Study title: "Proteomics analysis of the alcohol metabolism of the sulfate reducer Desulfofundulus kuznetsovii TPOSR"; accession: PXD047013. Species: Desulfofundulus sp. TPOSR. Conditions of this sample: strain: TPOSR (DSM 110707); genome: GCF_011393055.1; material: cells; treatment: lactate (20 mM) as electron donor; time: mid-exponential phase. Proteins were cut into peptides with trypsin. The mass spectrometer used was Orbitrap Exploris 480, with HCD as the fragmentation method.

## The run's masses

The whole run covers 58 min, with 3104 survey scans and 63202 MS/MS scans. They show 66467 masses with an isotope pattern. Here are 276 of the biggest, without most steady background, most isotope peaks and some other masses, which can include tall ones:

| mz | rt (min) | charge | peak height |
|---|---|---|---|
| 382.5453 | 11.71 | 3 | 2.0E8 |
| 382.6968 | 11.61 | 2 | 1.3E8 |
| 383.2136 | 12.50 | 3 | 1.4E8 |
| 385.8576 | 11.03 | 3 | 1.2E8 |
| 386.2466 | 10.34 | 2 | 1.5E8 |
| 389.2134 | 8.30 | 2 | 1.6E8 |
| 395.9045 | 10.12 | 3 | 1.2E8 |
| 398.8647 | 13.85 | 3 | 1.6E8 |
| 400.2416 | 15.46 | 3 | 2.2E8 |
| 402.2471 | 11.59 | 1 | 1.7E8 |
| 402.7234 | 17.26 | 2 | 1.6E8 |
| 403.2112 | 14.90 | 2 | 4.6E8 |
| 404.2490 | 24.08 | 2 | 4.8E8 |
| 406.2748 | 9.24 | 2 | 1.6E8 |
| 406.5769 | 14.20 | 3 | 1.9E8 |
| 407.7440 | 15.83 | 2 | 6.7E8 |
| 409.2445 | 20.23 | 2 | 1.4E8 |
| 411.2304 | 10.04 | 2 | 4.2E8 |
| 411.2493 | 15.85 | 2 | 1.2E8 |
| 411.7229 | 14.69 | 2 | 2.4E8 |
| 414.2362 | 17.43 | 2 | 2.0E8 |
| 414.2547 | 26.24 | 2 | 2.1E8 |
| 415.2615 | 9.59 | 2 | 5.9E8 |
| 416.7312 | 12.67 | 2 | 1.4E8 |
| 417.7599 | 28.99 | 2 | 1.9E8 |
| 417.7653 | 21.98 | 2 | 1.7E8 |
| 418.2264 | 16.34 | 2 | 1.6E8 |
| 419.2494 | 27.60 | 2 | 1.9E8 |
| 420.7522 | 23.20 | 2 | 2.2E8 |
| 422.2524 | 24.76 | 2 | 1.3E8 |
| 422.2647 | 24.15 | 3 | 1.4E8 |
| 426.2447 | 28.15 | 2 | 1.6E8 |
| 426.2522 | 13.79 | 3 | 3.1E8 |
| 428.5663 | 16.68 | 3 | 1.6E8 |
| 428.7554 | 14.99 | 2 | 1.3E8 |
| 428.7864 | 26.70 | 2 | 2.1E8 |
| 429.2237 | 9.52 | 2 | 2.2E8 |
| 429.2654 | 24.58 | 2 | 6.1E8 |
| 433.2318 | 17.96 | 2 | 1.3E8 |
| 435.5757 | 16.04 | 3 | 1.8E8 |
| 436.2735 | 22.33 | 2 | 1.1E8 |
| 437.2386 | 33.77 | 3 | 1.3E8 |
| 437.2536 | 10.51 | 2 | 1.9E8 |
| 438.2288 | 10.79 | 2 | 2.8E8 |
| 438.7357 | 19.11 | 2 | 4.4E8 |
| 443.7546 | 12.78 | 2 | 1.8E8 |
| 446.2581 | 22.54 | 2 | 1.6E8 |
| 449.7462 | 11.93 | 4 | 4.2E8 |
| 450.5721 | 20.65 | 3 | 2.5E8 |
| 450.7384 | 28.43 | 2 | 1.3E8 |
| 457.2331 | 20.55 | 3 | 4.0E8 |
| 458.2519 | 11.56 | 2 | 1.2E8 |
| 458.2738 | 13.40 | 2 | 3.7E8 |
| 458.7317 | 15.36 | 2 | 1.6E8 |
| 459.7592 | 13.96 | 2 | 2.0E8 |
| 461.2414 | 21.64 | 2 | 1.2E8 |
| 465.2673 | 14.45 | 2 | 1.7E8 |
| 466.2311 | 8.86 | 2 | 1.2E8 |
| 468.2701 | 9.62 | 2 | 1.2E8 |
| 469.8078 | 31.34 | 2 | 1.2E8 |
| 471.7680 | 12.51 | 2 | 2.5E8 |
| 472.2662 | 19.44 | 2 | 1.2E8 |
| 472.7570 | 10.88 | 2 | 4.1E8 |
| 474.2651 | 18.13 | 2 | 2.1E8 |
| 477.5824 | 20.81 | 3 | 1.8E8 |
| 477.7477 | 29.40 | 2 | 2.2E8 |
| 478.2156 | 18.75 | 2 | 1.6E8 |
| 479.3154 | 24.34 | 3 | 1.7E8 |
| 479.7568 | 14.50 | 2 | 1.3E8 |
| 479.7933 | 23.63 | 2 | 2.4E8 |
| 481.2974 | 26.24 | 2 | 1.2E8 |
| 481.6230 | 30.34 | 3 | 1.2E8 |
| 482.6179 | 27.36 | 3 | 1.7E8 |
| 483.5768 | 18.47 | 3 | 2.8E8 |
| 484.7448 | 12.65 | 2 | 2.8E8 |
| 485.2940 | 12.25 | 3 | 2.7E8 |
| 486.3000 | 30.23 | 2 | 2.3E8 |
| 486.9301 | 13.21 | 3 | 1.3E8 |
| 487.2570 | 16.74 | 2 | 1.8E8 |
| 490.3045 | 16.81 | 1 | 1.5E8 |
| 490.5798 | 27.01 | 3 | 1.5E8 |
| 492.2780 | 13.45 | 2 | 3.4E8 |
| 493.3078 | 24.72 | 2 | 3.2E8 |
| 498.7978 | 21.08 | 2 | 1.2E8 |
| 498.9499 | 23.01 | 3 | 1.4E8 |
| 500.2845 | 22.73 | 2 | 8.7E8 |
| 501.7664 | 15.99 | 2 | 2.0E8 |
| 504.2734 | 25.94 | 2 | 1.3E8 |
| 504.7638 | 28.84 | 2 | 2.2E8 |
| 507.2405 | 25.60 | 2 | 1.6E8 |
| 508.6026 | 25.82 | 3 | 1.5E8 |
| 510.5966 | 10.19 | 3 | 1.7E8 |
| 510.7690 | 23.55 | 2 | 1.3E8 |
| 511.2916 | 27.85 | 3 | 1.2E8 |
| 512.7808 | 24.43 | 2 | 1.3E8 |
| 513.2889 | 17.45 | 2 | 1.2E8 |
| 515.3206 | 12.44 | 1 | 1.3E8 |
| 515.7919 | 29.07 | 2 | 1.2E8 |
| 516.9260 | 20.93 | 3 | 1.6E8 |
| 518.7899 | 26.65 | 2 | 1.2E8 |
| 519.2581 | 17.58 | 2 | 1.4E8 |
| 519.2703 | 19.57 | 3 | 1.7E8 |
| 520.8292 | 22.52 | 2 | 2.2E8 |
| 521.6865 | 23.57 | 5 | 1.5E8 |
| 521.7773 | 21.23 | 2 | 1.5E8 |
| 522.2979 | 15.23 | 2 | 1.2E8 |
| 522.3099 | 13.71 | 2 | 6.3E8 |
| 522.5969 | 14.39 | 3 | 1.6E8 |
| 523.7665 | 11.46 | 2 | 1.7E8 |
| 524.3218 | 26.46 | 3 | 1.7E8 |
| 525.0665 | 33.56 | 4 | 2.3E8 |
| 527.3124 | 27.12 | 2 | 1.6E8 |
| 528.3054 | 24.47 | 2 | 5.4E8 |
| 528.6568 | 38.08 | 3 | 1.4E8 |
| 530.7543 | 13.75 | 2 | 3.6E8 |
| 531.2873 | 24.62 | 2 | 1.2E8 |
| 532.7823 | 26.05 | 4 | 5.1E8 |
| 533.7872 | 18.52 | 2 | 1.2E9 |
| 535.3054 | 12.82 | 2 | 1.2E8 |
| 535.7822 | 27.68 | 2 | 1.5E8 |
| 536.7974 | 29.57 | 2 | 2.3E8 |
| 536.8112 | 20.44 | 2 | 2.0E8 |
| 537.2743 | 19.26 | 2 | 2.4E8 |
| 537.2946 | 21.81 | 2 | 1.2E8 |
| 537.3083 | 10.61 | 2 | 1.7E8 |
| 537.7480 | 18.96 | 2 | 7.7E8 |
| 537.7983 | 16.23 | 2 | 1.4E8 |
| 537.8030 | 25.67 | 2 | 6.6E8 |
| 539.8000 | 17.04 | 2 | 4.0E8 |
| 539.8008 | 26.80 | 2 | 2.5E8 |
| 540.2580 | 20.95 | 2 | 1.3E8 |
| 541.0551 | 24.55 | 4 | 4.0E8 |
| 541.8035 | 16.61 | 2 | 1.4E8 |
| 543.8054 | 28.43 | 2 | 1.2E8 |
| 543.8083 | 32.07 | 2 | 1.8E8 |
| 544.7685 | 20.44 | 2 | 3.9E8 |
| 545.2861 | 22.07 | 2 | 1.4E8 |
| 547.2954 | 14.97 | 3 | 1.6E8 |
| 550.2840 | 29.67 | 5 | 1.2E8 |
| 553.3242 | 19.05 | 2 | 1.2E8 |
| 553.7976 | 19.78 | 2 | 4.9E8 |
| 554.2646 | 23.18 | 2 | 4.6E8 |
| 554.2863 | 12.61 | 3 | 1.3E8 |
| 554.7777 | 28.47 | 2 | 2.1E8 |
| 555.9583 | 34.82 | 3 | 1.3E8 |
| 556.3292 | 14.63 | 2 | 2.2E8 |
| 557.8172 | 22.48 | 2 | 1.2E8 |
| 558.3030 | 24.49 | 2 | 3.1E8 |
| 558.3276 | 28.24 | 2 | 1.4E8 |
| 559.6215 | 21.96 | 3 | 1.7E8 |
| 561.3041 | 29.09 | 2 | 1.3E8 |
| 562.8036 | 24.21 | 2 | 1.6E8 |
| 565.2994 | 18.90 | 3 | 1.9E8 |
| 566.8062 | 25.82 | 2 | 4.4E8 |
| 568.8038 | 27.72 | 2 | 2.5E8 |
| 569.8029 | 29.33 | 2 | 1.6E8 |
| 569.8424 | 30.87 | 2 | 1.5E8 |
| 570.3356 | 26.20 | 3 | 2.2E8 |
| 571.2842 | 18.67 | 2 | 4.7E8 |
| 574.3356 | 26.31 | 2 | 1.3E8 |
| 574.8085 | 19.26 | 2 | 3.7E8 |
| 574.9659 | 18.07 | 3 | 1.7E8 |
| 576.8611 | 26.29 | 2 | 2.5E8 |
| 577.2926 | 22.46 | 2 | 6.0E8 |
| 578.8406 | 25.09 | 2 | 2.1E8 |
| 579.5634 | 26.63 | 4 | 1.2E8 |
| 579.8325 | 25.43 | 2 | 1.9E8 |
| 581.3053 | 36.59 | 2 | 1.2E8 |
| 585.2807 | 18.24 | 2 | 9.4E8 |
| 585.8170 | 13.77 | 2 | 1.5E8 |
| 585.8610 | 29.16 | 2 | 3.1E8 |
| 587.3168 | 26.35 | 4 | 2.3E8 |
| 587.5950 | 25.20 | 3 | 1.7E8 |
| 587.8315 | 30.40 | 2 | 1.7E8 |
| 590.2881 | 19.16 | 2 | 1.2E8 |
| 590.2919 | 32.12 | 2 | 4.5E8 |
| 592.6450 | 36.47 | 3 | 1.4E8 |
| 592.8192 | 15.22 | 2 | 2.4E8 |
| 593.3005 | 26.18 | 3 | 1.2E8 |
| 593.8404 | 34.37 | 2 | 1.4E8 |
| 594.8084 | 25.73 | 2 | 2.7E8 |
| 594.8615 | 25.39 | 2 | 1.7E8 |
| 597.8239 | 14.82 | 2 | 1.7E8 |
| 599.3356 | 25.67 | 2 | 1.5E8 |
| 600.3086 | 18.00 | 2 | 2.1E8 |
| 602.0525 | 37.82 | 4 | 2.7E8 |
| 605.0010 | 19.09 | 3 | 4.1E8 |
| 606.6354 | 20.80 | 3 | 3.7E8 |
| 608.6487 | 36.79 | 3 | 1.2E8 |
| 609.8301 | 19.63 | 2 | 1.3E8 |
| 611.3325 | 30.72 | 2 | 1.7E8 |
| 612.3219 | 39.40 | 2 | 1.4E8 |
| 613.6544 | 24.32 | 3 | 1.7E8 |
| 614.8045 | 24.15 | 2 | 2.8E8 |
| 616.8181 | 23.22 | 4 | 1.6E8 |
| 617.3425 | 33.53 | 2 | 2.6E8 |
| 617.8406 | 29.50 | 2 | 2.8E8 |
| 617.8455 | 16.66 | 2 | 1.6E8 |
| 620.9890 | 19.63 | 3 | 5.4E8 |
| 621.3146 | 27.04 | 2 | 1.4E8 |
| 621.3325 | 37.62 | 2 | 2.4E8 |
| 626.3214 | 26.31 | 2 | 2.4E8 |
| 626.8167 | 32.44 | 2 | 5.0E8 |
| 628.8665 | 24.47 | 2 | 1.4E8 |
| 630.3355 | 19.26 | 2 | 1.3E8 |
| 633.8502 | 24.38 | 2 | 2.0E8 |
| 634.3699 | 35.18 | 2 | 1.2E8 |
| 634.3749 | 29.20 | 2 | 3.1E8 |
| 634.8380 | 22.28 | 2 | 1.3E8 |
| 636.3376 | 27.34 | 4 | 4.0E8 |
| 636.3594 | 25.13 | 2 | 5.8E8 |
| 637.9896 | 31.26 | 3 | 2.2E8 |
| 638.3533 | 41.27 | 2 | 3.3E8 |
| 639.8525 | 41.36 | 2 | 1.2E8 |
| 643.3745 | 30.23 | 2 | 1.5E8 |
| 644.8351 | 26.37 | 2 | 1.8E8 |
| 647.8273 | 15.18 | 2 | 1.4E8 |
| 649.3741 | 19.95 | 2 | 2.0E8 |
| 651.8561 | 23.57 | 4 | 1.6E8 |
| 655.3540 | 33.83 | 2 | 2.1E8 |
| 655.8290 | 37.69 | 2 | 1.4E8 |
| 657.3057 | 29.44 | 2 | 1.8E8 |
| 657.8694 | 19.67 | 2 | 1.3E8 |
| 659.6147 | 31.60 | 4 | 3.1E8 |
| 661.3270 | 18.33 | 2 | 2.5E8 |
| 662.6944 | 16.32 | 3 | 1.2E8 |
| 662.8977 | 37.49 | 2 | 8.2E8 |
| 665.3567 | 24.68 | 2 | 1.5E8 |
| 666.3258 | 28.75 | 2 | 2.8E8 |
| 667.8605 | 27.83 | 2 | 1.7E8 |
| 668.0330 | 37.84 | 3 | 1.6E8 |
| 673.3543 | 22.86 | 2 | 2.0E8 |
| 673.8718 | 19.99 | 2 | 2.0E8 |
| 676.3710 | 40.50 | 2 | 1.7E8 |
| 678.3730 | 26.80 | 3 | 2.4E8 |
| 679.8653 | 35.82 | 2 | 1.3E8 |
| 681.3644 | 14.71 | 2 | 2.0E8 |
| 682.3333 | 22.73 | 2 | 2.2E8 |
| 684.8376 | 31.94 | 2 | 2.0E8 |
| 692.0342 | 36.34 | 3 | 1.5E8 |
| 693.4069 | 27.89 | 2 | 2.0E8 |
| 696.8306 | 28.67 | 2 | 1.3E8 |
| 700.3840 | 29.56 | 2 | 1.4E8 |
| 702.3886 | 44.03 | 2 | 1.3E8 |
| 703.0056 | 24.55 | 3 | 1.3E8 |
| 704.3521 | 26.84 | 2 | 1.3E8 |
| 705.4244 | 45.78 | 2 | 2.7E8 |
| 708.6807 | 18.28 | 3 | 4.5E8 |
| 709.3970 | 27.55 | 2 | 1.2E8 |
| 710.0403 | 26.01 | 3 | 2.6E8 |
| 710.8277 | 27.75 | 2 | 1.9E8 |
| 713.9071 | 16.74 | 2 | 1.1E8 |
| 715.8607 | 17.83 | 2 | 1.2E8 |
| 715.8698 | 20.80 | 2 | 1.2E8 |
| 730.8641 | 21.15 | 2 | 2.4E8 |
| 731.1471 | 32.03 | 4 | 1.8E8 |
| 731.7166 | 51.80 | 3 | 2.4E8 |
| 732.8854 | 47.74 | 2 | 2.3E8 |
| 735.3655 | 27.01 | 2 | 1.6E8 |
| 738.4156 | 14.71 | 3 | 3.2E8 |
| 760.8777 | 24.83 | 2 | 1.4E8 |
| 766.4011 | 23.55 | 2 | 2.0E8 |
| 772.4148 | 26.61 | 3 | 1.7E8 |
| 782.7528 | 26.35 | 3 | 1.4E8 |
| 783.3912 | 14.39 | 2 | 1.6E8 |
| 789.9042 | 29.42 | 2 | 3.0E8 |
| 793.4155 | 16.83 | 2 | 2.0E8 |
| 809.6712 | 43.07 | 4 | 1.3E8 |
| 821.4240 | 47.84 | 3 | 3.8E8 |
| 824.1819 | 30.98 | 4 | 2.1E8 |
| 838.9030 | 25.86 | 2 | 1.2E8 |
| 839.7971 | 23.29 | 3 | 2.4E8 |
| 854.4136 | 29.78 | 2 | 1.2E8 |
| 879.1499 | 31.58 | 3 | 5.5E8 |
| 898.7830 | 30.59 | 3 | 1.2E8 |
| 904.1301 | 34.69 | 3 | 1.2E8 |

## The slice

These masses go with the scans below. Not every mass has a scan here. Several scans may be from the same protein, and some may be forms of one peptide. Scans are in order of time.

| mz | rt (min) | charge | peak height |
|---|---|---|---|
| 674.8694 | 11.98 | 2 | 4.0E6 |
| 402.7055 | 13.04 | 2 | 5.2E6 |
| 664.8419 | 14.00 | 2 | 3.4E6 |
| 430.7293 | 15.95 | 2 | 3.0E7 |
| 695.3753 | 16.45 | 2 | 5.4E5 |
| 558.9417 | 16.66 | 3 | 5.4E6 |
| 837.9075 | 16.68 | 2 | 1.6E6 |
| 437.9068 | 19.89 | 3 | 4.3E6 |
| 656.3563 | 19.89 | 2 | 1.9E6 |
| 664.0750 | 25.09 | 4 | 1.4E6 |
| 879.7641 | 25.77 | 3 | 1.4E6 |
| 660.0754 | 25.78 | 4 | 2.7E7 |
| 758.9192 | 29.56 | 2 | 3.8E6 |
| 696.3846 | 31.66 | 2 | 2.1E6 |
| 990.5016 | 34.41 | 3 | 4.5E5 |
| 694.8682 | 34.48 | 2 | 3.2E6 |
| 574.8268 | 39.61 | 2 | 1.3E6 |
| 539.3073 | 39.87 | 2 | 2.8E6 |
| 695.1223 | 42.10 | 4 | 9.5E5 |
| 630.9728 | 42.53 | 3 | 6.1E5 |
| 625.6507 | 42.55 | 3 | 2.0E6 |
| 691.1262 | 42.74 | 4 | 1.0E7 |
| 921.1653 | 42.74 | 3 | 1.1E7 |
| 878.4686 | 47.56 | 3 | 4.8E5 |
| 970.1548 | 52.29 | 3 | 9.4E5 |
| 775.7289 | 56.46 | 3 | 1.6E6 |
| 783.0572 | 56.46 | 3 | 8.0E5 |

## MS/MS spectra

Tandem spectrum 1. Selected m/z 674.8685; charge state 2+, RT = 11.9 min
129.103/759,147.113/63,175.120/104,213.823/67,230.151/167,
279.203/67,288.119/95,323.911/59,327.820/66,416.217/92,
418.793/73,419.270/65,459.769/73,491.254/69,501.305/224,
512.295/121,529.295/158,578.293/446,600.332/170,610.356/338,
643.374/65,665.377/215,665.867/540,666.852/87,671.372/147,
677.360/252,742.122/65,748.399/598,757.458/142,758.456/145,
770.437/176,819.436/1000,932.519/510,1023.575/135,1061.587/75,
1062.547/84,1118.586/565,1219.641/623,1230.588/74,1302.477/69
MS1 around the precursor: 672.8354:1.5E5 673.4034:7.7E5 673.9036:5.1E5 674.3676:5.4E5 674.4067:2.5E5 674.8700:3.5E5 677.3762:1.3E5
What each peak is: y1 +R 175.120, y4 +STQ 491.254, y5 +S 578.293, y6 +V 677.360, y7 +A 748.399, y8 +A 819.436, y9 +I 932.519, y11 +GE 1118.586, y12 +T 1219.641, b2 +KT 230.151, b4 +GE 416.217, b5 +I 529.295, b6 +A 600.332, b7 +A 671.372, b8 +V 770.437, a5 501.305, internal TGE 288.119
What it could be:
#1 KTGEIAAVSSTQR isolated at M+1 [confident]
Protein: Fructose-1,6-bisphosphate aldolase/phosphatase (fbp, A0A1M6EZI1, Desulfofundulus thermosubterraneus)

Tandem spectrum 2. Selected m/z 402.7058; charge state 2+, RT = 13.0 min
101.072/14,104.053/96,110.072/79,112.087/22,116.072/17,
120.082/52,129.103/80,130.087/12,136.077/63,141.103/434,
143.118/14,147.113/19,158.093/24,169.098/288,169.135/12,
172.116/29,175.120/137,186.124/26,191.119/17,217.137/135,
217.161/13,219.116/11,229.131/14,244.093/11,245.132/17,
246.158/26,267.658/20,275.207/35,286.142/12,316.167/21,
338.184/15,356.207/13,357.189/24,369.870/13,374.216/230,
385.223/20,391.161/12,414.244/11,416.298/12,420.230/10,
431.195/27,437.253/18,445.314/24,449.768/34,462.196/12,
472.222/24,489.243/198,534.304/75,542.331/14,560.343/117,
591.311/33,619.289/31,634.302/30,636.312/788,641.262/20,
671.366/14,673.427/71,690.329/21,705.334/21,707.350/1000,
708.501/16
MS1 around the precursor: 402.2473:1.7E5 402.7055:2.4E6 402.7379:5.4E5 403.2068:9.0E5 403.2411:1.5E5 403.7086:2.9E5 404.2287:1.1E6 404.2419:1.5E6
What each peak is: y1 +R 175.120, y2 +A 246.158, y3 +Q 374.216, y4 +D 489.243, y5 +F 636.312, y6 +A 707.350, b2 +PA 169.098, b3 +F 316.167, b4 +D 431.195, y1-NH3 158.093, y2-NH3 229.131, y3-H2O 356.207, y3-NH3 357.189, y4-NH3 472.222, y5-NH3 619.289, y6-NH3 690.329, a2 141.103, internal AF-CO 191.119, internal AF 219.116, internal DQ 244.093, internal FDQ 391.161, Q immonium 101.072, R-NH3 immonium 112.087, F immonium 120.082
What it could be:
#1 PAFDQAR [confident]
Protein: Fructose-1,6-bisphosphate aldolase/phosphatase (fbp, A0A1M6EZI1, Desulfofundulus thermosubterraneus)

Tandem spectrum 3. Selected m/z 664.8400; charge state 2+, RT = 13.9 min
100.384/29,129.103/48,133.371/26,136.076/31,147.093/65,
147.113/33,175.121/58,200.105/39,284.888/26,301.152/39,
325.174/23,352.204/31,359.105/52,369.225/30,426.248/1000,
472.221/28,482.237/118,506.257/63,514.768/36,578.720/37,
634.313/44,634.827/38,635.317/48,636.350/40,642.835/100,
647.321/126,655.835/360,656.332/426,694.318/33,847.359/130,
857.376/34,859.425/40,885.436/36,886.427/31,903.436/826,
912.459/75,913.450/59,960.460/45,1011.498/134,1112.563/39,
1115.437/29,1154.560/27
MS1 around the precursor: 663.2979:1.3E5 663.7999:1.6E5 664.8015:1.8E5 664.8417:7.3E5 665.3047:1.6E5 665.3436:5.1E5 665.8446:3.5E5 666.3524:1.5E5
What each peak is: y1 +R 175.121, y3 +PP 369.225, y4 +G 426.248, y9^2 514.768, b2 +QA 200.105, b3 +T 301.152, b8 903.436, b9 +G 960.460, b11 +PP 1154.560, y3-NH3 352.204, y9-NH3 1011.498, y9-NH3^2 506.257, y10-NH3 1112.563, b8-H2O 885.436, b9-NH3^2 472.221, precursor-H2O^2 655.835, precursor-NH3^2 656.332
What it could be:
#1 QATPSRFDGPPR [leaning]
Protein: Fructose-1,6-bisphosphate aldolase/phosphatase (fbp, A0A1M6EZI1, Desulfofundulus thermosubterraneus), if the peptide is right

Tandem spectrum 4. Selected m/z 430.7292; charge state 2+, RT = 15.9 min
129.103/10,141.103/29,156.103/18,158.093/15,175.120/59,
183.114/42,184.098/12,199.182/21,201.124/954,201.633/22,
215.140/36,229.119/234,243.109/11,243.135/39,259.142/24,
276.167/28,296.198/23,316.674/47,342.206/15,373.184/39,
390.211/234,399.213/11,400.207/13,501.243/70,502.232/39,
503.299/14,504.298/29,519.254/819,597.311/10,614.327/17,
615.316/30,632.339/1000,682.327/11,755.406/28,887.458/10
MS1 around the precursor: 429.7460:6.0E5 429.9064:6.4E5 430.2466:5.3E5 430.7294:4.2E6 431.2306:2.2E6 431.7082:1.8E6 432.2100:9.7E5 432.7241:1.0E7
What each peak is: y1 +R 175.120, y2 +T 276.167, y3 +N 390.211, y4 +E 519.254, y5 +I 632.339, y5^2 316.674, b2 +DL 229.119, b3 +I 342.206, y1-NH3 158.093, y2-NH3 259.142, y3-NH3 373.184, y4-H2O 501.243, y4-NH3 502.232, y5-H2O 614.327, y5-NH3 615.316, a2 201.124, internal IE-CO 215.140, internal IE 243.135
What it could be:
#1 DLIENTR [fairly confident]
Protein: Fructose-1,6-bisphosphate aldolase/phosphatase (fbp, A0A1M6EZI1, Desulfofundulus thermosubterraneus)

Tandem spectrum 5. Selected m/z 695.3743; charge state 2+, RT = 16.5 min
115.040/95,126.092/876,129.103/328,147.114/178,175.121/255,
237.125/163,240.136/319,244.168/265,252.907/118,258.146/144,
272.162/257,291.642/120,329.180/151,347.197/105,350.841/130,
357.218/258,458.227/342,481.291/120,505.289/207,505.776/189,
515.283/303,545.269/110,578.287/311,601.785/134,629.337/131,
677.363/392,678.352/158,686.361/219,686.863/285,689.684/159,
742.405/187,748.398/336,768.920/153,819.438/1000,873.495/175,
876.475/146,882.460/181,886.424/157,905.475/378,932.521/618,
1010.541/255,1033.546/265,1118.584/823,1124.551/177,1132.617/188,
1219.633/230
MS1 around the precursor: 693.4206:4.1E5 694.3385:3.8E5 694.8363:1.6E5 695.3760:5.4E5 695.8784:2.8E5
What each peak is: y1 +R 175.121, y5 578.287, y6 +V 677.363, y7 +A 748.398, y8 +A 819.438, y9 +I 932.521, y11 +GE 1118.584, y12 +T 1219.633, b2 +K(+42.01)T 272.162, b3 +G 329.180, b4 +E 458.227, b9-NH3 882.460, a2 244.168, precursor-H2O^2 686.361, precursor-NH3^2 686.863, internal AVS-H2O 240.136, internal AVS 258.146, K(ac)-NH3 immonium 126.092
What it could be:
#1 K(+42.01)TGEIAAVSSTQR [confident]
Protein: Fructose-1,6-bisphosphate aldolase/phosphatase (fbp, A0A1M6EZI1, Desulfofundulus thermosubterraneus)

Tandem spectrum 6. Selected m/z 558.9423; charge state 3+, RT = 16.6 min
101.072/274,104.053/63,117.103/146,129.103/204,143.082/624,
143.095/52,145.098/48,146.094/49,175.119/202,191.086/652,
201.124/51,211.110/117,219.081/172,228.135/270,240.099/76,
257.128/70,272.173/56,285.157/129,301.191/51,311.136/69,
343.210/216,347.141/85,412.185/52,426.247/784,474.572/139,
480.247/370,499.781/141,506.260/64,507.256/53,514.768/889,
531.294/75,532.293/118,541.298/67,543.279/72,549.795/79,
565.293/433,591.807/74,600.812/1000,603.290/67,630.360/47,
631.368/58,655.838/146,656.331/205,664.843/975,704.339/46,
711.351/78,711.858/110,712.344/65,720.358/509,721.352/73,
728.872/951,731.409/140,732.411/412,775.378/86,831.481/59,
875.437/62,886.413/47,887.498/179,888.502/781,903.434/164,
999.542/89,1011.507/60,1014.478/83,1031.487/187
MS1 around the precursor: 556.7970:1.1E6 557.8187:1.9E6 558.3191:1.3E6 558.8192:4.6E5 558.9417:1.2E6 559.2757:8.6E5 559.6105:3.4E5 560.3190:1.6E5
What each peak is: y1 +R 175.119, y2 +P 272.173, y4 +GP 426.247, y9^2 514.768, y10^2 +T 565.293, y11^2 +A 600.812, y12^2 +Q 664.843, y13^2 +Q 728.872, b2 +SM 219.081, b3 +Q 347.141, y9-NH3 1011.507, y9-NH3^2 506.260, y11-H2O^2 591.807, y12-H2O^2 655.838, y12-NH3^2 656.331, y13-NH3^2 720.358, a2 191.086, internal QQ 257.128, internal PSRFD 603.290, Q immonium 101.072, M immonium 104.053
What it could be:
#1 SMQQATPSRFDGPPR [confident]
Protein: Fructose-1,6-bisphosphate aldolase/phosphatase (fbp, A0A1M6EZI1, Desulfofundulus thermosubterraneus)

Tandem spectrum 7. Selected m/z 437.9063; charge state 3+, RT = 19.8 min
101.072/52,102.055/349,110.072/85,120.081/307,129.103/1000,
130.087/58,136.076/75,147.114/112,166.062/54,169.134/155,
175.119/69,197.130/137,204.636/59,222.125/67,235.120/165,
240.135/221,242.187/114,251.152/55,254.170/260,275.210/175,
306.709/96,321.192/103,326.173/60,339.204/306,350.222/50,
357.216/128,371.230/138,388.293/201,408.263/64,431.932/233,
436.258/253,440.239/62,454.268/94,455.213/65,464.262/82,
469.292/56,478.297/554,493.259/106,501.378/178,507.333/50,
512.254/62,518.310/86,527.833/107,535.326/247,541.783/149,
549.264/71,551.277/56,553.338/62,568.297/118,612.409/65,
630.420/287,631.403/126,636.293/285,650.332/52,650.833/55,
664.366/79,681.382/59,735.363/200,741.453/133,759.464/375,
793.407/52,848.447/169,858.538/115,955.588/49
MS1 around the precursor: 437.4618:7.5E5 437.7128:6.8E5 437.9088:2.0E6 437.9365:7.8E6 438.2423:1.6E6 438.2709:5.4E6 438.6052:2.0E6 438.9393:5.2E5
What each peak is: y1 +R 175.119, y4 +GWM 549.264, y5 +S 636.293, y6 +V 735.363, y7 +L 848.447, y8^2 +H 493.259, y9^2 +P 541.783, b4 464.262, H immonium 110.072
What it could be:
#1 TKPHLVSGWMR [fairly confident]
Protein: Fructose-1,6-bisphosphate aldolase/phosphatase (fbp, A0A1M6EZI1, Desulfofundulus thermosubterraneus)

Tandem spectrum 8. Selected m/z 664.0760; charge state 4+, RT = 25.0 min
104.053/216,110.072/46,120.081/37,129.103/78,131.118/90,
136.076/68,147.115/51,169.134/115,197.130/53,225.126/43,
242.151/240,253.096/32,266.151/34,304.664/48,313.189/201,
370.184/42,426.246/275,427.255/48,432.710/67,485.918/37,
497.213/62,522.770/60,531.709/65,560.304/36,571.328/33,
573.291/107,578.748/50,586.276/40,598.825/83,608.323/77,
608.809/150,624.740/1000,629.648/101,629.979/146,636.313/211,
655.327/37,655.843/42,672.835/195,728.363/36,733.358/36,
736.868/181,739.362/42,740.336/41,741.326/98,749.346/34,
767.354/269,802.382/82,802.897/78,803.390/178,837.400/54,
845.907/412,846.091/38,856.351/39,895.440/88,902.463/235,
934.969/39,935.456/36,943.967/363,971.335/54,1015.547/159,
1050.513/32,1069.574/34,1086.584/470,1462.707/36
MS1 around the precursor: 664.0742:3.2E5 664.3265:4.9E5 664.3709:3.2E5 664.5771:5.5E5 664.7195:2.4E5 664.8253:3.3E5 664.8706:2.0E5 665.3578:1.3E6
What each peak is: y4 426.246, y9^2 522.770, y10^2 +T 573.291, y11^2 +A 608.809, y12^2 +Q 672.835, y13^2 +Q 736.868, y14^2 +M 802.382, y15^2 +S 845.907, y16^2 +V 895.440, y17^2 +P 943.967, y17^3 629.648, b7 636.313, b8 +M 767.354, b9^2 +P 432.710, b11 +VS 1050.513, y13-NH3^2 728.363, y15-NH3^2 837.400, y17-H2O^2 934.969, y17-NH3^2 935.456, b8-H2O 749.346, a8 739.362, internal PV-CO 169.134, internal PV 197.130, M immonium 104.053, H immonium 110.072, F immonium 120.081, y17^3+i 629.979
What it could be:
#1 GSHSGPLMPVSMQQATP(+15.99)SRFDGPPR [fairly confident]
Protein: Fructose-1,6-bisphosphate aldolase/phosphatase (fbp, A0A1M6EZI1, Desulfofundulus thermosubterraneus)
Probably co-isolated: IQAIVNELNGEK (2+, m/z 664.37): y1 147.115, b2 242.151, b3 313.189, y5 560.304, y7 803.390, y8 902.463, y9 1015.547, y10 1086.584

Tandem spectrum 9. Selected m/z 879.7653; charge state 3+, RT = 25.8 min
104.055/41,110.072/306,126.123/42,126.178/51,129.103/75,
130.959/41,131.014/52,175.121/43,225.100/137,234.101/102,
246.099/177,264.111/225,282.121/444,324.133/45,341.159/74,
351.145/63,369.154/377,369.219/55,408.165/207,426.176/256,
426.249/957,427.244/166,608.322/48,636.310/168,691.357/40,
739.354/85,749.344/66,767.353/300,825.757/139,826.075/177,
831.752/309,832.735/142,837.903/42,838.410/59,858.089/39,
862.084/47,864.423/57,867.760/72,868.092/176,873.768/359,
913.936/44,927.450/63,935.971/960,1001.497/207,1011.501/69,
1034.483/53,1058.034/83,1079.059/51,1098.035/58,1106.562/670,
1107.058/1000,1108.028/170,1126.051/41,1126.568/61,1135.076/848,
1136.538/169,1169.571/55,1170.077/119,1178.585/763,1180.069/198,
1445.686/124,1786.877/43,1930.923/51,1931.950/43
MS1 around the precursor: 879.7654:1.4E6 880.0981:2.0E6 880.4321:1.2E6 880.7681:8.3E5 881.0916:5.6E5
Relative to scan 8, this peptide measures about 16.00 Da lighter. The peaks in common include scan 8's b7, b8 and y4. Shifted by that mass, divided by the ion's charge: scan 8's y15^2 to 837.903, y17^2 to 935.971.
What each peak is: y1 +R 175.121, y4 +GPP 426.249, y15^2 837.903, y17^2 +PV 935.971, y18^2 +M 1001.497, y19^2 +L 1058.034, y20^2 +P 1106.562, y21^2 +G 1135.076, y22^2 +S 1178.585, y23^3 +H 831.752, b3 +GSH 282.121, b4 +S 369.154, b5 +G 426.176, b7 +PL 636.310, b8 +M 767.353, b9 +P 864.423, y9-NH3 1011.501, y17-NH3^2 927.450, y20-NH3^2 1098.035, y21-H2O^2 1126.051, y21-NH3^2 1126.568, y22-H2O^2 1169.571, y22-NH3^2 1170.077, b3-H2O 264.111, b4-H2O 351.145, b5-H2O 408.165, b8-H2O 749.344, b19-H2O 1931.950, a4 341.159, a7 608.322, precursor-H2O^3 873.768, internal SH 225.100, M immonium 104.055, H immonium 110.072, y15^2+i 838.410, y20^2+i 1107.058
What it could be:
#1 GSHSGPLMPVSMQQATPSRFDGPPR [fairly confident]
Protein: Fructose-1,6-bisphosphate aldolase/phosphatase (fbp, A0A1M6EZI1, Desulfofundulus thermosubterraneus)

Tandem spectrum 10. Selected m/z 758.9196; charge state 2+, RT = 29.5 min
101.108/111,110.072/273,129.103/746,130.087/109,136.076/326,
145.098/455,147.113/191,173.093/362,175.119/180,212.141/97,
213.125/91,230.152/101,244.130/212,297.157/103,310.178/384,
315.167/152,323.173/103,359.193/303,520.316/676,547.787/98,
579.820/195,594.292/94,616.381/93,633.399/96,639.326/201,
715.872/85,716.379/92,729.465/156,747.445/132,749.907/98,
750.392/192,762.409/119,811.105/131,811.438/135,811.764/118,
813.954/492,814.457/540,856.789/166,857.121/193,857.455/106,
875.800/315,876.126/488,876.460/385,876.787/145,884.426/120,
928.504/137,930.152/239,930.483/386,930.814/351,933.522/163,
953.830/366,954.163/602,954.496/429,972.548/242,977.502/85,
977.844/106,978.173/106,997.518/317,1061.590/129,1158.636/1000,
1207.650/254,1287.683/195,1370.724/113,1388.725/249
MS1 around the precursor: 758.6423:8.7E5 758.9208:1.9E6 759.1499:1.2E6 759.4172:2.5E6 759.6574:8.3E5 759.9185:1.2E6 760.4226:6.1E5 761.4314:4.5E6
What each peak is: y1 +K 147.113, y2 +Y 310.178, y4 +PL 520.316, y5 +L 633.399, y6 +N 747.445, y7 +W 933.522, y9 +GA 1061.590, y10 +P 1158.636, y10^2 579.820, y11 +E 1287.683, y12 +T 1388.725, b2 +KT 230.152, b3 +E 359.193, b8 884.426, b9 +L 997.518, b10^2 +P 547.787, b11 +L 1207.650, b12 +Y 1370.724, y1-H2O 129.103, y1-NH3 130.087, y5-NH3 616.381, b2-H2O 212.141, b2-NH3 213.125, a1 101.108, precursor-H2O^2 749.907, precursor-NH3^2 750.392, internal PGAWNL 639.326, Y immonium 136.076
What it could be:
#1 KTEPGAWNLPLYK [confident]
Protein: Fructose-1,6-bisphosphate aldolase/phosphatase (fbp, A0A1M6EZI1, Desulfofundulus thermosubterraneus)

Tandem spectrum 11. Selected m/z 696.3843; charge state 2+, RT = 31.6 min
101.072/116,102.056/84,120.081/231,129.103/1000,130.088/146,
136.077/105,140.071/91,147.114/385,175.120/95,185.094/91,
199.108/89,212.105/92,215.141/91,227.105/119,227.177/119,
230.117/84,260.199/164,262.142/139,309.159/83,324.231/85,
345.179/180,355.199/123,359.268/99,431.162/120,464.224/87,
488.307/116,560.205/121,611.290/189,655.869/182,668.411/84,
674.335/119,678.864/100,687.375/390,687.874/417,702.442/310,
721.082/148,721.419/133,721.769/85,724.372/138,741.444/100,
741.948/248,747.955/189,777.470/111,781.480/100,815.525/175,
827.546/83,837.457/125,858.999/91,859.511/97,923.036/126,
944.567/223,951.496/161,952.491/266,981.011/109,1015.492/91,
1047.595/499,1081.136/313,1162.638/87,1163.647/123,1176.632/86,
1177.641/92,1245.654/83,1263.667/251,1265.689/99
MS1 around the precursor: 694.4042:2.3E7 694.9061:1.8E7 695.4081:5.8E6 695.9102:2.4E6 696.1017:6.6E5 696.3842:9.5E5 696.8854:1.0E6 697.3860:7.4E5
What each peak is: y1 +K 147.114, y2 +D 262.142, y4 +MA 464.224, y5 +F 611.290, y6 +I 724.372, y7 +I 837.457, y9 +PI 1047.595, y10 +E 1176.632, y11 +S 1263.667, b3 +KSE 345.179, b6 +PII 668.411, b7 +I 781.480, b11 1245.654, y1-H2O 129.103, y1-NH3 130.088, b2-NH3 199.108, precursor-H2O^2 687.375, precursor-NH3^2 687.874, internal PII 324.231, E immonium 102.056, F immonium 120.081, y10+i 1177.641
What it could be:
#1 KSEPIIIFMADK [confident]
Protein: Fructose-1,6-bisphosphate aldolase/phosphatase (fbp, A0A1M6EZI1, Desulfofundulus thermosubterraneus)

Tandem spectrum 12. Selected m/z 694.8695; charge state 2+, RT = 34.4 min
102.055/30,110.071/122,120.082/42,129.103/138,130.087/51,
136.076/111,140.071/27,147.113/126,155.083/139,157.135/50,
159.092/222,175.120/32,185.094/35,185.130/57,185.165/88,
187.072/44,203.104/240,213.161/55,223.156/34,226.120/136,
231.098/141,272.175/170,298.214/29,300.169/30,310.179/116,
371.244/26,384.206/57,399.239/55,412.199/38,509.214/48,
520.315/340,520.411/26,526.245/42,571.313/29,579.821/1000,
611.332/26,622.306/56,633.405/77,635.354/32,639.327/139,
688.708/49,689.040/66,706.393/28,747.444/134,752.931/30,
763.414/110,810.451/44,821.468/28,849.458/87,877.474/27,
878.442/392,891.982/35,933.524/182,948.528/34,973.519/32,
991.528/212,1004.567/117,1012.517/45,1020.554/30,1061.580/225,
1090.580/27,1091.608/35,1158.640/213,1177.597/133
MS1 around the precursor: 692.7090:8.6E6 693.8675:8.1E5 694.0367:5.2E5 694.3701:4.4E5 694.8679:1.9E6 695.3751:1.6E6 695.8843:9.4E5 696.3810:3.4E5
Relative to scan 10, this peptide measures about 128.10 Da lighter. Shared peaks include that scan's y2, y4, y5, y6, y7, y9, y10 and y10^2. Shifted by that mass: that scan's b3 to 231.098 (b2 here).
What each peak is: y1 +K 147.113, y2 +Y 310.179, y4 +PL 520.315, y5 +L 633.405, y6 +N 747.444, y7 +W 933.524, y8 +A 1004.567, y9 +G 1061.580, y10 +P 1158.640, y10^2 579.821, b2 +TE 231.098, y1-H2O 129.103, y1-NH3 130.087, y10-NH3^2 571.313, a2 203.104, internal PG 155.083, internal PGA 226.120, internal PGAW 412.199, internal PGAWN 526.245, internal PGAWNL 639.327, E immonium 102.055, Y immonium 136.076, W immonium 159.092
What it could be:
#1 TEPGAWNLPLYK [confident]
Protein: Fructose-1,6-bisphosphate aldolase/phosphatase (fbp, A0A1M6EZI1, Desulfofundulus thermosubterraneus)
Probably co-isolated: IVWLNGATYPVR (2+, m/z 694.89): y1 175.120, b2 213.161, y3 371.244, b3 399.239, y5 635.354, y6 706.393, y7 763.414

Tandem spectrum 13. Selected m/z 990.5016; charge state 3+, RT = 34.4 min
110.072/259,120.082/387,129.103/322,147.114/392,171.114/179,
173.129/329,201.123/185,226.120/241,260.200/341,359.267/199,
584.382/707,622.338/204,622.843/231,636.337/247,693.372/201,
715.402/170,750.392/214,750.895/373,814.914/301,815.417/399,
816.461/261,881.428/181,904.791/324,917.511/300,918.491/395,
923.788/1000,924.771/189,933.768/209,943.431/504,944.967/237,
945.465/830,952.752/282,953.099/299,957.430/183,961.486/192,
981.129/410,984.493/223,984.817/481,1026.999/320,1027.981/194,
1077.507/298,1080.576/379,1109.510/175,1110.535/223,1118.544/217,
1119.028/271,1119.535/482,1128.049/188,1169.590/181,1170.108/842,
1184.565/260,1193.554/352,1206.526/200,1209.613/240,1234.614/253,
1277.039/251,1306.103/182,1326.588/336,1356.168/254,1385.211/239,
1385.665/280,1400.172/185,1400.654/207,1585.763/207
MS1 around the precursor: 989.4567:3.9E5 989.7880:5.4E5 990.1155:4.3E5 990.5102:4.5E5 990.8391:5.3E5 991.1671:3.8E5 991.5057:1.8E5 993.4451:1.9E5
What each peak is: y1 +K 147.114, y2 +L 260.200, y3 +V 359.267, y5 +PQ 584.382, y7 +TM 816.461, y8 +T 917.511, y9 +Y 1080.576, y10 +E 1209.613, y19^2 1169.590, y22^2 +PFE 1356.168, b2 +SL 201.123, b11^2 636.337, b13^2 +LD 750.392, b14^2 +E 814.914, b16^2 +ME 944.967, y1-H2O 129.103, b19-H2O^2 1118.544, b19-NH3^2 1119.028, a2 173.129, precursor-NH3^3 984.493, H immonium 110.072, F immonium 120.082, b13^2+i 750.895, b14^2+i 815.417, b16^2+i 945.465, b19-NH3^2+i 1119.535
What it could be:
#1 SLGPFEPHRLHLDEMEYTTMPQVLK isolated at M+1 [fairly confident]
Protein: Fructose-1,6-bisphosphate aldolase/phosphatase (fbp, A0A1M6EZI1, Desulfofundulus thermosubterraneus)

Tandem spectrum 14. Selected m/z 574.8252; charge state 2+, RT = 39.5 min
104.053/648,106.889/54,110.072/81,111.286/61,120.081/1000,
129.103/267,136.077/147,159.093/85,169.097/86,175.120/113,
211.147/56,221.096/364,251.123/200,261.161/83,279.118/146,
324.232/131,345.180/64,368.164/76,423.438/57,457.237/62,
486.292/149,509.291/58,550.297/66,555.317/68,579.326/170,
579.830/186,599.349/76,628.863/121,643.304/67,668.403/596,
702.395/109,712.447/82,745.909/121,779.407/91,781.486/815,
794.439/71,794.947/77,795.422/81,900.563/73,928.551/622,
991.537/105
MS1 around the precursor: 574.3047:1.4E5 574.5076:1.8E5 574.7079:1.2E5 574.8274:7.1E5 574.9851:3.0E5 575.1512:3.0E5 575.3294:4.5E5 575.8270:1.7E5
Relative to scan 11, the neutral mass is about 243.12 Da lighter. The peaks in common include scan 11's b3, b6 and b7. Moved by the same mass: scan 11's y5 to 368.164 (y3 here).
What each peak is: y2 +MA 221.096, y3 +F 368.164, b3 +KSE 345.180, b5 +PI 555.317, b6 +I 668.403, b7 +I 781.486, b8 +F 928.551, a8 900.563, internal PI 211.147, internal FM-CO 251.123, internal IF 261.161, internal FM 279.118, internal PII 324.232, M immonium 104.053, F immonium 120.081
What it could be:
#1 KSEPIIIFMA [confident]
Protein: Fructose-1,6-bisphosphate aldolase/phosphatase (fbp, A0A1M6EZI1, Desulfofundulus thermosubterraneus)

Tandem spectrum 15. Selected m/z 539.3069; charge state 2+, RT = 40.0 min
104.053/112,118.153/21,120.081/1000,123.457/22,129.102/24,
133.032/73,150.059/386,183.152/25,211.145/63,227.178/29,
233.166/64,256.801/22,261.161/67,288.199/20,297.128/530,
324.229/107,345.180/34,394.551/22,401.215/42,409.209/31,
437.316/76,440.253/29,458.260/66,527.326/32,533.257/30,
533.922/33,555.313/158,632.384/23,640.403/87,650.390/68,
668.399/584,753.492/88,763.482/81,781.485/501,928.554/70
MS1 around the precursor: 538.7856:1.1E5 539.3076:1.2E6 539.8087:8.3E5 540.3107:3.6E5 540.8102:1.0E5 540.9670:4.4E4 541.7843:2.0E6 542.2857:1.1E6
Against scan 14, the neutral mass is about 71.04 Da lighter. Shared peaks include that scan's b3, b5, b6, b7 and b8. Moved by the same mass: that scan's y2 to 150.059 (y1 here), y3 to 297.128 (y2 here).
What each peak is: y1 +M 150.059, y2 +F 297.128, b3 +KSE 345.180, b5 +PI 555.313, b6 +I 668.399, b7 +I 781.485, b8 +F 928.554, b6-H2O 650.390, b7-H2O 763.482, a6 640.403, a7 753.492, internal PI-CO 183.152, internal PI 211.145, internal II 227.178, internal IF-CO 233.166, internal IF 261.161, internal PII 324.229, internal PIII 437.316, M immonium 104.053, F immonium 120.081
What it could be:
#1 KSEPIIIFM [confident]
Protein: Fructose-1,6-bisphosphate aldolase/phosphatase (fbp, A0A1M6EZI1, Desulfofundulus thermosubterraneus)

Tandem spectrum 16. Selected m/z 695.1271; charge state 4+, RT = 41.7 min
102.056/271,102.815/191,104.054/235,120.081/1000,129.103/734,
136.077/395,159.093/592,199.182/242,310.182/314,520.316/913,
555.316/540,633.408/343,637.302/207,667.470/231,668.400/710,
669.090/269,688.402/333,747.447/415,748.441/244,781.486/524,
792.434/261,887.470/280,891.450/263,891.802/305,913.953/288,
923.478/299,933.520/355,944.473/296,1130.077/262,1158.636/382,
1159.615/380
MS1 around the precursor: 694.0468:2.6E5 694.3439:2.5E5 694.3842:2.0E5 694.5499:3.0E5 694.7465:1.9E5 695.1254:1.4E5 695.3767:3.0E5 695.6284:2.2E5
Compared with scan 10, this peptide measures about 1260.65 Da heavier. The peaks in common include scan 10's y2, y4, y5, y6, y7 and y10.
What each peak is: y2 +YK 310.182, y4 +PL 520.316, y5 +L 633.408, y6 +N 747.447, y7 +W 933.520, y10 +PGA 1158.636, b5 555.316, b6 +I 668.400, b7 +I 781.486, b16^2 887.470, y1-H2O 129.103, y20-H2O^2 1159.615, E immonium 102.056, M immonium 104.054, F immonium 120.081, Y immonium 136.077, W immonium 159.093
What it could be:
#1 KSEPIIIFM(+15.99)ADKTEPGAWNLPLYK [fairly confident]
Protein: Fructose-1,6-bisphosphate aldolase/phosphatase (fbp, A0A1M6EZI1, Desulfofundulus thermosubterraneus)

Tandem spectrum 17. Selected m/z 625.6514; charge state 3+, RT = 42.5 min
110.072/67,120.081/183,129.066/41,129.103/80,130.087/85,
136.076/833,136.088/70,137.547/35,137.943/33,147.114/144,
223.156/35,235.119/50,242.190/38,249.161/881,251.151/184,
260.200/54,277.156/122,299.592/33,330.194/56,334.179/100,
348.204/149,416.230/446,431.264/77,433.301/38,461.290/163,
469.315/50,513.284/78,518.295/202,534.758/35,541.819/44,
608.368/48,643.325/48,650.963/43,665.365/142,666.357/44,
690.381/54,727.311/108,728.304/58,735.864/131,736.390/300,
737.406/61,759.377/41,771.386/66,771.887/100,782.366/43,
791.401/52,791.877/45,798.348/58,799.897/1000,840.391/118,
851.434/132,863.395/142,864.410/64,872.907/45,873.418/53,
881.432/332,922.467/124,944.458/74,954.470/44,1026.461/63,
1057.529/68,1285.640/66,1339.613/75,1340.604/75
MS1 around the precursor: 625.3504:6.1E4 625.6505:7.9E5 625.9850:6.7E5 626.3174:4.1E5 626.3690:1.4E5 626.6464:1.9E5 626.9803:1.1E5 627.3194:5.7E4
What each peak is: y1 +K 147.114, y2 +I 260.200, y4 +GN 431.264, y5 +S 518.295, y6 +F 665.365, y8 +DA 851.434, y9 +A 922.467, y12 +D(+21.98)LL 1285.640, y12^2 643.325, y14^2 +GQ 735.864, y15^2 +A 771.386, y16^2 +G 799.897, y17^2 +Y 881.432, b2 +LY 277.156, b3 +G 334.179, b7 727.311, b8 +L 840.391, y1-H2O 129.103, y1-NH3 130.087, y2-H2O 242.190, y17-NH3^2 872.907, a2 249.161, internal GA 129.066, F immonium 120.081, Y immonium 136.076, y15^2+i 771.887
What it could be:
#1 LYGAGQDLLADAFSGNIK plus a sodium ion in place of a proton (+21.982 Da), site not determined [fairly confident]
Protein: Fructose-1,6-bisphosphate aldolase/phosphatase (fbp, A0A1M6EZI1, Desulfofundulus thermosubterraneus)

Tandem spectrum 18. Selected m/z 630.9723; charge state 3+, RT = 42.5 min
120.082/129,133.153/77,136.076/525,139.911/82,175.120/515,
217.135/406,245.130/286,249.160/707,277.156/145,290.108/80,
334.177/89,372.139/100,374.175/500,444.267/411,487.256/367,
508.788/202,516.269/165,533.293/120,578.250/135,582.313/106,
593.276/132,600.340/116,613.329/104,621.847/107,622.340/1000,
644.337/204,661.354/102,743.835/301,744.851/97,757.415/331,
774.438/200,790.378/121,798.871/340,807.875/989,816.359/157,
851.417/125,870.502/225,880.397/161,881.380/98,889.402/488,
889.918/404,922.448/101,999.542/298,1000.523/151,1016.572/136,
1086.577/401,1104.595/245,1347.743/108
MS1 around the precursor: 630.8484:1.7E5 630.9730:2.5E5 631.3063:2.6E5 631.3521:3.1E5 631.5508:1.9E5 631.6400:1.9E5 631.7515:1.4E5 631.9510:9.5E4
What each peak is: y8 851.417, y9 +A 922.448, y14^2 743.835, y16^2 +GA 807.875, y17^2 +Y 889.402, b2 +LY 277.156, b3 +G 334.177, y16-H2O^2 798.871, y17-H2O^2 880.397, a2 249.160, F immonium 120.082, Y immonium 136.076
What it could be:
#1 LYGAGQDLLADAFSGNIK plus a calcium ion in place of two protons (+37.947 Da), site not determined [doubtful]
Protein: Fructose-1,6-bisphosphate aldolase/phosphatase (fbp, A0A1M6EZI1, Desulfofundulus thermosubterraneus), if the peptide is right

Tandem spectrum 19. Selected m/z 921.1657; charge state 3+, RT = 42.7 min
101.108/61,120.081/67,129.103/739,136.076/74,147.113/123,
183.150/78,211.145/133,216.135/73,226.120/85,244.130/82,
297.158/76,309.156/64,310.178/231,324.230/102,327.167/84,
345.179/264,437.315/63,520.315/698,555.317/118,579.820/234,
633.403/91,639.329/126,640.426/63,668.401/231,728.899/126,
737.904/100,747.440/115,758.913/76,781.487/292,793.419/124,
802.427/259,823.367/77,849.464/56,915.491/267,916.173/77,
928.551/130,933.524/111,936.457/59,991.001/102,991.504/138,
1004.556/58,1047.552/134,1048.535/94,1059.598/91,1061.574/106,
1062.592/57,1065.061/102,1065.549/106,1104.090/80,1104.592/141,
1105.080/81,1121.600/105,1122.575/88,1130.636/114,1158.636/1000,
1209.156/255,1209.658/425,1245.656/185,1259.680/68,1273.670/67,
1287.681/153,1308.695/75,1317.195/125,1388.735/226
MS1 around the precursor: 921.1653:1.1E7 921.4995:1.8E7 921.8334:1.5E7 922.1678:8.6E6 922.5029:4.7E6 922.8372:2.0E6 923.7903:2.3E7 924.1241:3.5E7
Compared with scan 16, the neutral mass is about 16.00 Da lighter. The peaks in common include scan 16's b6, b7, y2, y4, y5, y6, y7 and y10.
What each peak is: y1 +K 147.113, y2 +Y 310.178, y4 +PL 520.315, y5 +L 633.403, y6 +N 747.440, y7 +W 933.524, y8 +A 1004.556, y9 +G 1061.574, y10 +P 1158.636, y10^2 579.820, y11 +E 1287.681, y12 +T 1388.735, y13^2 +K 758.913, y17^2 991.001, y18^2 +I 1047.552, y19^2 +I 1104.090, y21^2 +PI 1209.156, y22^2 +E 1273.670, y23^2 +S 1317.195, b2 +KS 216.135, b3 +E 345.179, b5 +PI 555.317, b6 +I 668.401, b7 +I 781.487, b8 +F 928.551, b9 +M 1059.598, b10 +A 1130.636, b11 +D 1245.656, b13^2 +KT 737.904, b14^2 +E 802.427, b19^2 1065.061, b20^2 +L 1121.600, y1-H2O 129.103, y23-NH3^2 1308.695, b3-H2O 327.167, b13-H2O^2 728.899, b14-H2O^2 793.419, a1 101.108, precursor-NH3^3 915.491, internal PI-CO 183.150, internal PI 211.145, internal PGA 226.120, internal DK 244.130, internal PII 324.230, internal PIII 437.315, internal PGAWNL 639.329, F immonium 120.081, Y immonium 136.076, y17^2+i 991.504, y19^2+i 1104.592, y21^2+i 1209.658
What it could be:
#1 KSEPIIIFMADKTEPGAWNLPLYK [confident]
Protein: Fructose-1,6-bisphosphate aldolase/phosphatase (fbp, A0A1M6EZI1, Desulfofundulus thermosubterraneus)

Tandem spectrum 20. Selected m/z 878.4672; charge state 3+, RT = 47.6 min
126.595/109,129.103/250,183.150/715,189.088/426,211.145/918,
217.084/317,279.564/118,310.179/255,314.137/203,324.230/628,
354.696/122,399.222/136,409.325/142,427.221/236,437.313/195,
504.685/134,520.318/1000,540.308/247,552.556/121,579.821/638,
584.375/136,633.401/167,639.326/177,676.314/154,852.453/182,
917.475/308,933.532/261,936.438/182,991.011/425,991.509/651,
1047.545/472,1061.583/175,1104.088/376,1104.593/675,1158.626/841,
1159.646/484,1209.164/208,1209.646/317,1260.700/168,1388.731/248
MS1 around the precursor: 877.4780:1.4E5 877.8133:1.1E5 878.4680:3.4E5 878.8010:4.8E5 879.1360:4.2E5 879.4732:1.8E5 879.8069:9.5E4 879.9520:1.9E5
Against scan 19, the neutral mass is about 128.10 Da lighter. Recurring here: that scan's y9, y10, y10^2, y12, y17^2, y18^2, y19^2 and y21^2. Moved by the same mass: scan 19's b3 to 217.084 (b2 here), b5 to 427.221 (b4 here), b6 to 540.308 (b5 here).
What each peak is: y2 +YK 310.179, y4 +PL 520.318, y5 +L 633.401, y7 +WN 933.532, y9 +GA 1061.583, y10 +P 1158.626, y10^2 579.821, y12 +TE 1388.731, y16^2 917.475, y17^2 +F 991.011, y18^2 +I 1047.545, y19^2 +I 1104.088, y21^2 +PI 1209.164, b2 +SE 217.084, b3 +P 314.137, b4 +I 427.221, b5 +I 540.308, y1-H2O 129.103, a2 189.088, internal PI-CO 183.150, internal PI 211.145, internal PII 324.230, internal PIII 437.313, internal PGAWNL 639.326, y17^2+i 991.509, y19^2+i 1104.593
What it could be:
#1 SEPIIIFMADKTEPGAWNLPLYK [confident]
Protein: Fructose-1,6-bisphosphate aldolase/phosphatase (fbp, A0A1M6EZI1, Desulfofundulus thermosubterraneus)

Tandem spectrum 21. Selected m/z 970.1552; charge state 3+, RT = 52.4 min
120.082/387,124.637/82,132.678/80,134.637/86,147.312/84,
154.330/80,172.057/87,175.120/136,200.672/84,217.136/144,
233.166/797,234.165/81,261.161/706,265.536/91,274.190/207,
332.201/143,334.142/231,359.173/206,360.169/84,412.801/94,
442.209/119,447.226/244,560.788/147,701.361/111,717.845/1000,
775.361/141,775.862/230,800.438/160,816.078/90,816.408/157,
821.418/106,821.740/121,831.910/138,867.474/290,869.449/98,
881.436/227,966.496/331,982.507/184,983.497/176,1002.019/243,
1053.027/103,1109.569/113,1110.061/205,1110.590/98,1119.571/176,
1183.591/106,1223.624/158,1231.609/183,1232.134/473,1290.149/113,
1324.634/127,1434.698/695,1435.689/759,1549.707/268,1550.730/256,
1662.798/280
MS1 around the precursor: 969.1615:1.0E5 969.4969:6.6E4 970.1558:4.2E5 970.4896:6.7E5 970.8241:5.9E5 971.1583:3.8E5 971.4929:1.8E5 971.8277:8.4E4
What each peak is: y1 +R 175.120, y2 +V 274.190, y7 867.474, y8 +D 982.507, y9 +H 1119.571, y12 +PSM 1434.698, y12^2 717.845, y13 +D 1549.707, y13^2 775.361, y14 +I 1662.798, y14^2 831.910, y15^2 +V 881.436, y17^2 +GL 966.496, y18^2 +A 1002.019, y20^2 +NT 1109.569, y22^2 +PF 1231.609, y24^2 +AD 1324.634, b2 +IF 261.161, b3 +A 332.201, b4 +D 447.226, a2 233.166, internal FAD 334.142, internal PFN 359.173, F immonium 120.082, y13^2+i 775.862, y12+i 1435.689
What it could be:
#1 IFADPFNTAGLVIDPSMHDGFLFEVR [tentative]
#2 IFADPFNTAGLVIDPSMHDGFIFEVR [tentative]
Protein: Fructose-1,6-bisphosphate aldolase/phosphatase (fbp, A0A1M6EZI1, Desulfofundulus thermosubterraneus)

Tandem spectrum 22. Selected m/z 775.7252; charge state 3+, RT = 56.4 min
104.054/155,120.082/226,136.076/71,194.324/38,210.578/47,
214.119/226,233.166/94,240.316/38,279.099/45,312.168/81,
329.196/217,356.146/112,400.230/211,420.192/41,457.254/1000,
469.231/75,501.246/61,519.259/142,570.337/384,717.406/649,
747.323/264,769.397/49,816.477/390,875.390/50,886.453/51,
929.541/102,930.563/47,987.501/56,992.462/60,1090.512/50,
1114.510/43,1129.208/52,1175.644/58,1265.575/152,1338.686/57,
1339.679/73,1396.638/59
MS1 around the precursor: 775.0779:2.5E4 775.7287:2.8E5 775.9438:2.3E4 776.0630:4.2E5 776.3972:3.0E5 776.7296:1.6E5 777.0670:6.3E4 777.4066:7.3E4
What each peak is: y3 +PGR 329.196, y4 +A 400.230, y5 +G 457.254, y6 +I 570.337, y7 +F 717.406, y8 +V 816.477, y11 +DML 1175.644, y12 +Y 1338.686, b2 +VN 214.119, b5 +FSA 519.259, b11 1265.575, y3-NH3 312.168, b5-H2O 501.246, internal YD 279.099, internal PEE 356.146, internal NFSA 420.192, internal PEEI 469.231, internal PEEIYD 747.323, M immonium 104.054, F immonium 120.082, Y immonium 136.076, y12+i 1339.679
What it could be:
#1 VNFSAPEEIYDMLVFIGAPGR [confident]
Protein: Fructose-1,6-bisphosphate aldolase/phosphatase (fbp, A0A1M6EZI1, Desulfofundulus thermosubterraneus)

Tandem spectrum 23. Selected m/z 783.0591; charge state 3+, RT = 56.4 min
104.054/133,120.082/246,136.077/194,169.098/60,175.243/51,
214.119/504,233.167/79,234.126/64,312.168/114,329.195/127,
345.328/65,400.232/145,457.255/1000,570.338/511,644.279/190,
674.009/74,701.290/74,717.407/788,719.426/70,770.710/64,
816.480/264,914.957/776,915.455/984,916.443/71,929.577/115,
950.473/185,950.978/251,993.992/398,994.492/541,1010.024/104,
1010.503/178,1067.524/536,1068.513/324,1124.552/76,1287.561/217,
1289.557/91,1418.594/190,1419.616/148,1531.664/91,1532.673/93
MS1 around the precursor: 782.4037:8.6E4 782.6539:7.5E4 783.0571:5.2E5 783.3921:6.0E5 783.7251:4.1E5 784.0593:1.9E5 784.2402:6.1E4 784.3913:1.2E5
Against scan 22, the neutral mass is about 22.00 Da heavier. Shared peaks include that scan's b2, y3, y4, y5, y6, y7 and y8. Shifted by that mass: that scan's b11 to 1287.561.
What each peak is: y3 +PGR 329.195, y4 +A 400.232, y5 +G 457.255, y6 +I 570.338, y7 +F 717.407, y8 +V 816.480, y9 +L 929.577, y16^2 914.957, y17^2 +A 950.473, y18^2 +S 993.992, y19^2 +F 1067.524, y20^2 +N 1124.552, b2 +VN 214.119, b11 1287.561, b12 +M 1418.594, b13 +L 1531.664, y3-NH3 312.168, internal AP 169.098, M immonium 104.054, F immonium 120.082, Y immonium 136.077, y16^2+i 915.455, y17^2+i 950.978, y18^2+i 994.492, b13+i 1532.673
What it could be:
#1 VNFSAPEEIYDMLVFIGAPGR + a sodium ion in place of a proton (+21.982 Da) (site open) [fairly confident]
Protein: Fructose-1,6-bisphosphate aldolase/phosphatase (fbp, A0A1M6EZI1, Desulfofundulus thermosubterraneus)

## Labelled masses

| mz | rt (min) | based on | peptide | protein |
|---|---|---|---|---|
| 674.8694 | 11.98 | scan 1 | KTGEIAAVSSTQR isolated at M+1 | fbp |
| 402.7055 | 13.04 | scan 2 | PAFDQAR | fbp |
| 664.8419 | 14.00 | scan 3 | QATPSRFDGPPR (uncertain) | fbp, if the peptide is right |
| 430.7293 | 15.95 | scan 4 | DLIENTR | fbp |
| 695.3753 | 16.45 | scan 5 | K(+42.01)TGEIAAVSSTQR | fbp |
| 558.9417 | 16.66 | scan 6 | SMQQATPSRFDGPPR | fbp |
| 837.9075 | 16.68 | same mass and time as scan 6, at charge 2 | SMQQATPSRFDGPPR | fbp |
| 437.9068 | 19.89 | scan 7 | TKPHLVSGWMR | fbp |
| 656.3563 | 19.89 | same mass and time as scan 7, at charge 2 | TKPHLVSGWMR | fbp |
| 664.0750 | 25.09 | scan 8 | GSHSGPLMPVSMQQATP(+15.99)SRFDGPPR | fbp |
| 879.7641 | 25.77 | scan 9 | GSHSGPLMPVSMQQATPSRFDGPPR | fbp |
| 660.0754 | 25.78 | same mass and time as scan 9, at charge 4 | GSHSGPLMPVSMQQATPSRFDGPPR | fbp |
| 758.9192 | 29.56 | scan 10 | KTEPGAWNLPLYK | fbp |
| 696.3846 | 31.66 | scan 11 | KSEPIIIFMADK | fbp |
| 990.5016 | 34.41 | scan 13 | SLGPFEPHRLHLDEMEYTTMPQVLK isolated at M+1 | fbp |
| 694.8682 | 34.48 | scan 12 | TEPGAWNLPLYK | fbp |
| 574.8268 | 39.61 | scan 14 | KSEPIIIFMA | fbp |
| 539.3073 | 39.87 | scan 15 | KSEPIIIFM | fbp |
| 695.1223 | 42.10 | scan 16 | KSEPIIIFM(+15.99)ADKTEPGAWNLPLYK | fbp |
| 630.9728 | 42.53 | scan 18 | LYGAGQDLLADAFSGNIK with a calcium ion in place of two protons (+37.947 Da); the site is not settled (only a guess) | fbp, if the peptide is right |
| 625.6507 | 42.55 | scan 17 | LYGAGQDLLADAFSGNIK and a sodium ion in place of a proton (+21.982 Da), position not fixed by the fragments | fbp |
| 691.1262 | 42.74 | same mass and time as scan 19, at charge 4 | KSEPIIIFMADKTEPGAWNLPLYK | fbp |
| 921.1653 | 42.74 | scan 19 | KSEPIIIFMADKTEPGAWNLPLYK | fbp |
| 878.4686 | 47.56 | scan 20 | SEPIIIFMADKTEPGAWNLPLYK | fbp |
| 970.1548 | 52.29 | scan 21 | IFADPFNTAGLVIDPSMHDGFLFEVR (I or L uncertain) | fbp |
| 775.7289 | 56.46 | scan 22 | VNFSAPEEIYDMLVFIGAPGR | fbp |
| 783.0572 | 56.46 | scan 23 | VNFSAPEEIYDMLVFIGAPGR with a sodium ion in place of a proton (+21.982 Da); the site is not settled | fbp |

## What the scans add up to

- Scans 1, 2, 4, 5, 6, 7, 8, 9, 10, 11, 12, 13, 14, 15, 16, 17, 19, 20, 21, 22 and 23: 17 peptides of Fructose-1,6-bisphosphate aldolase/phosphatase (fbp, A0A1M6EZI1, Desulfofundulus thermosubterraneus). These scans cover residues 88-105, 120-197, 207-219, 254-289, 312-318 and 330-354 of its 364 residues. Scans 3 and 18 may belong here too.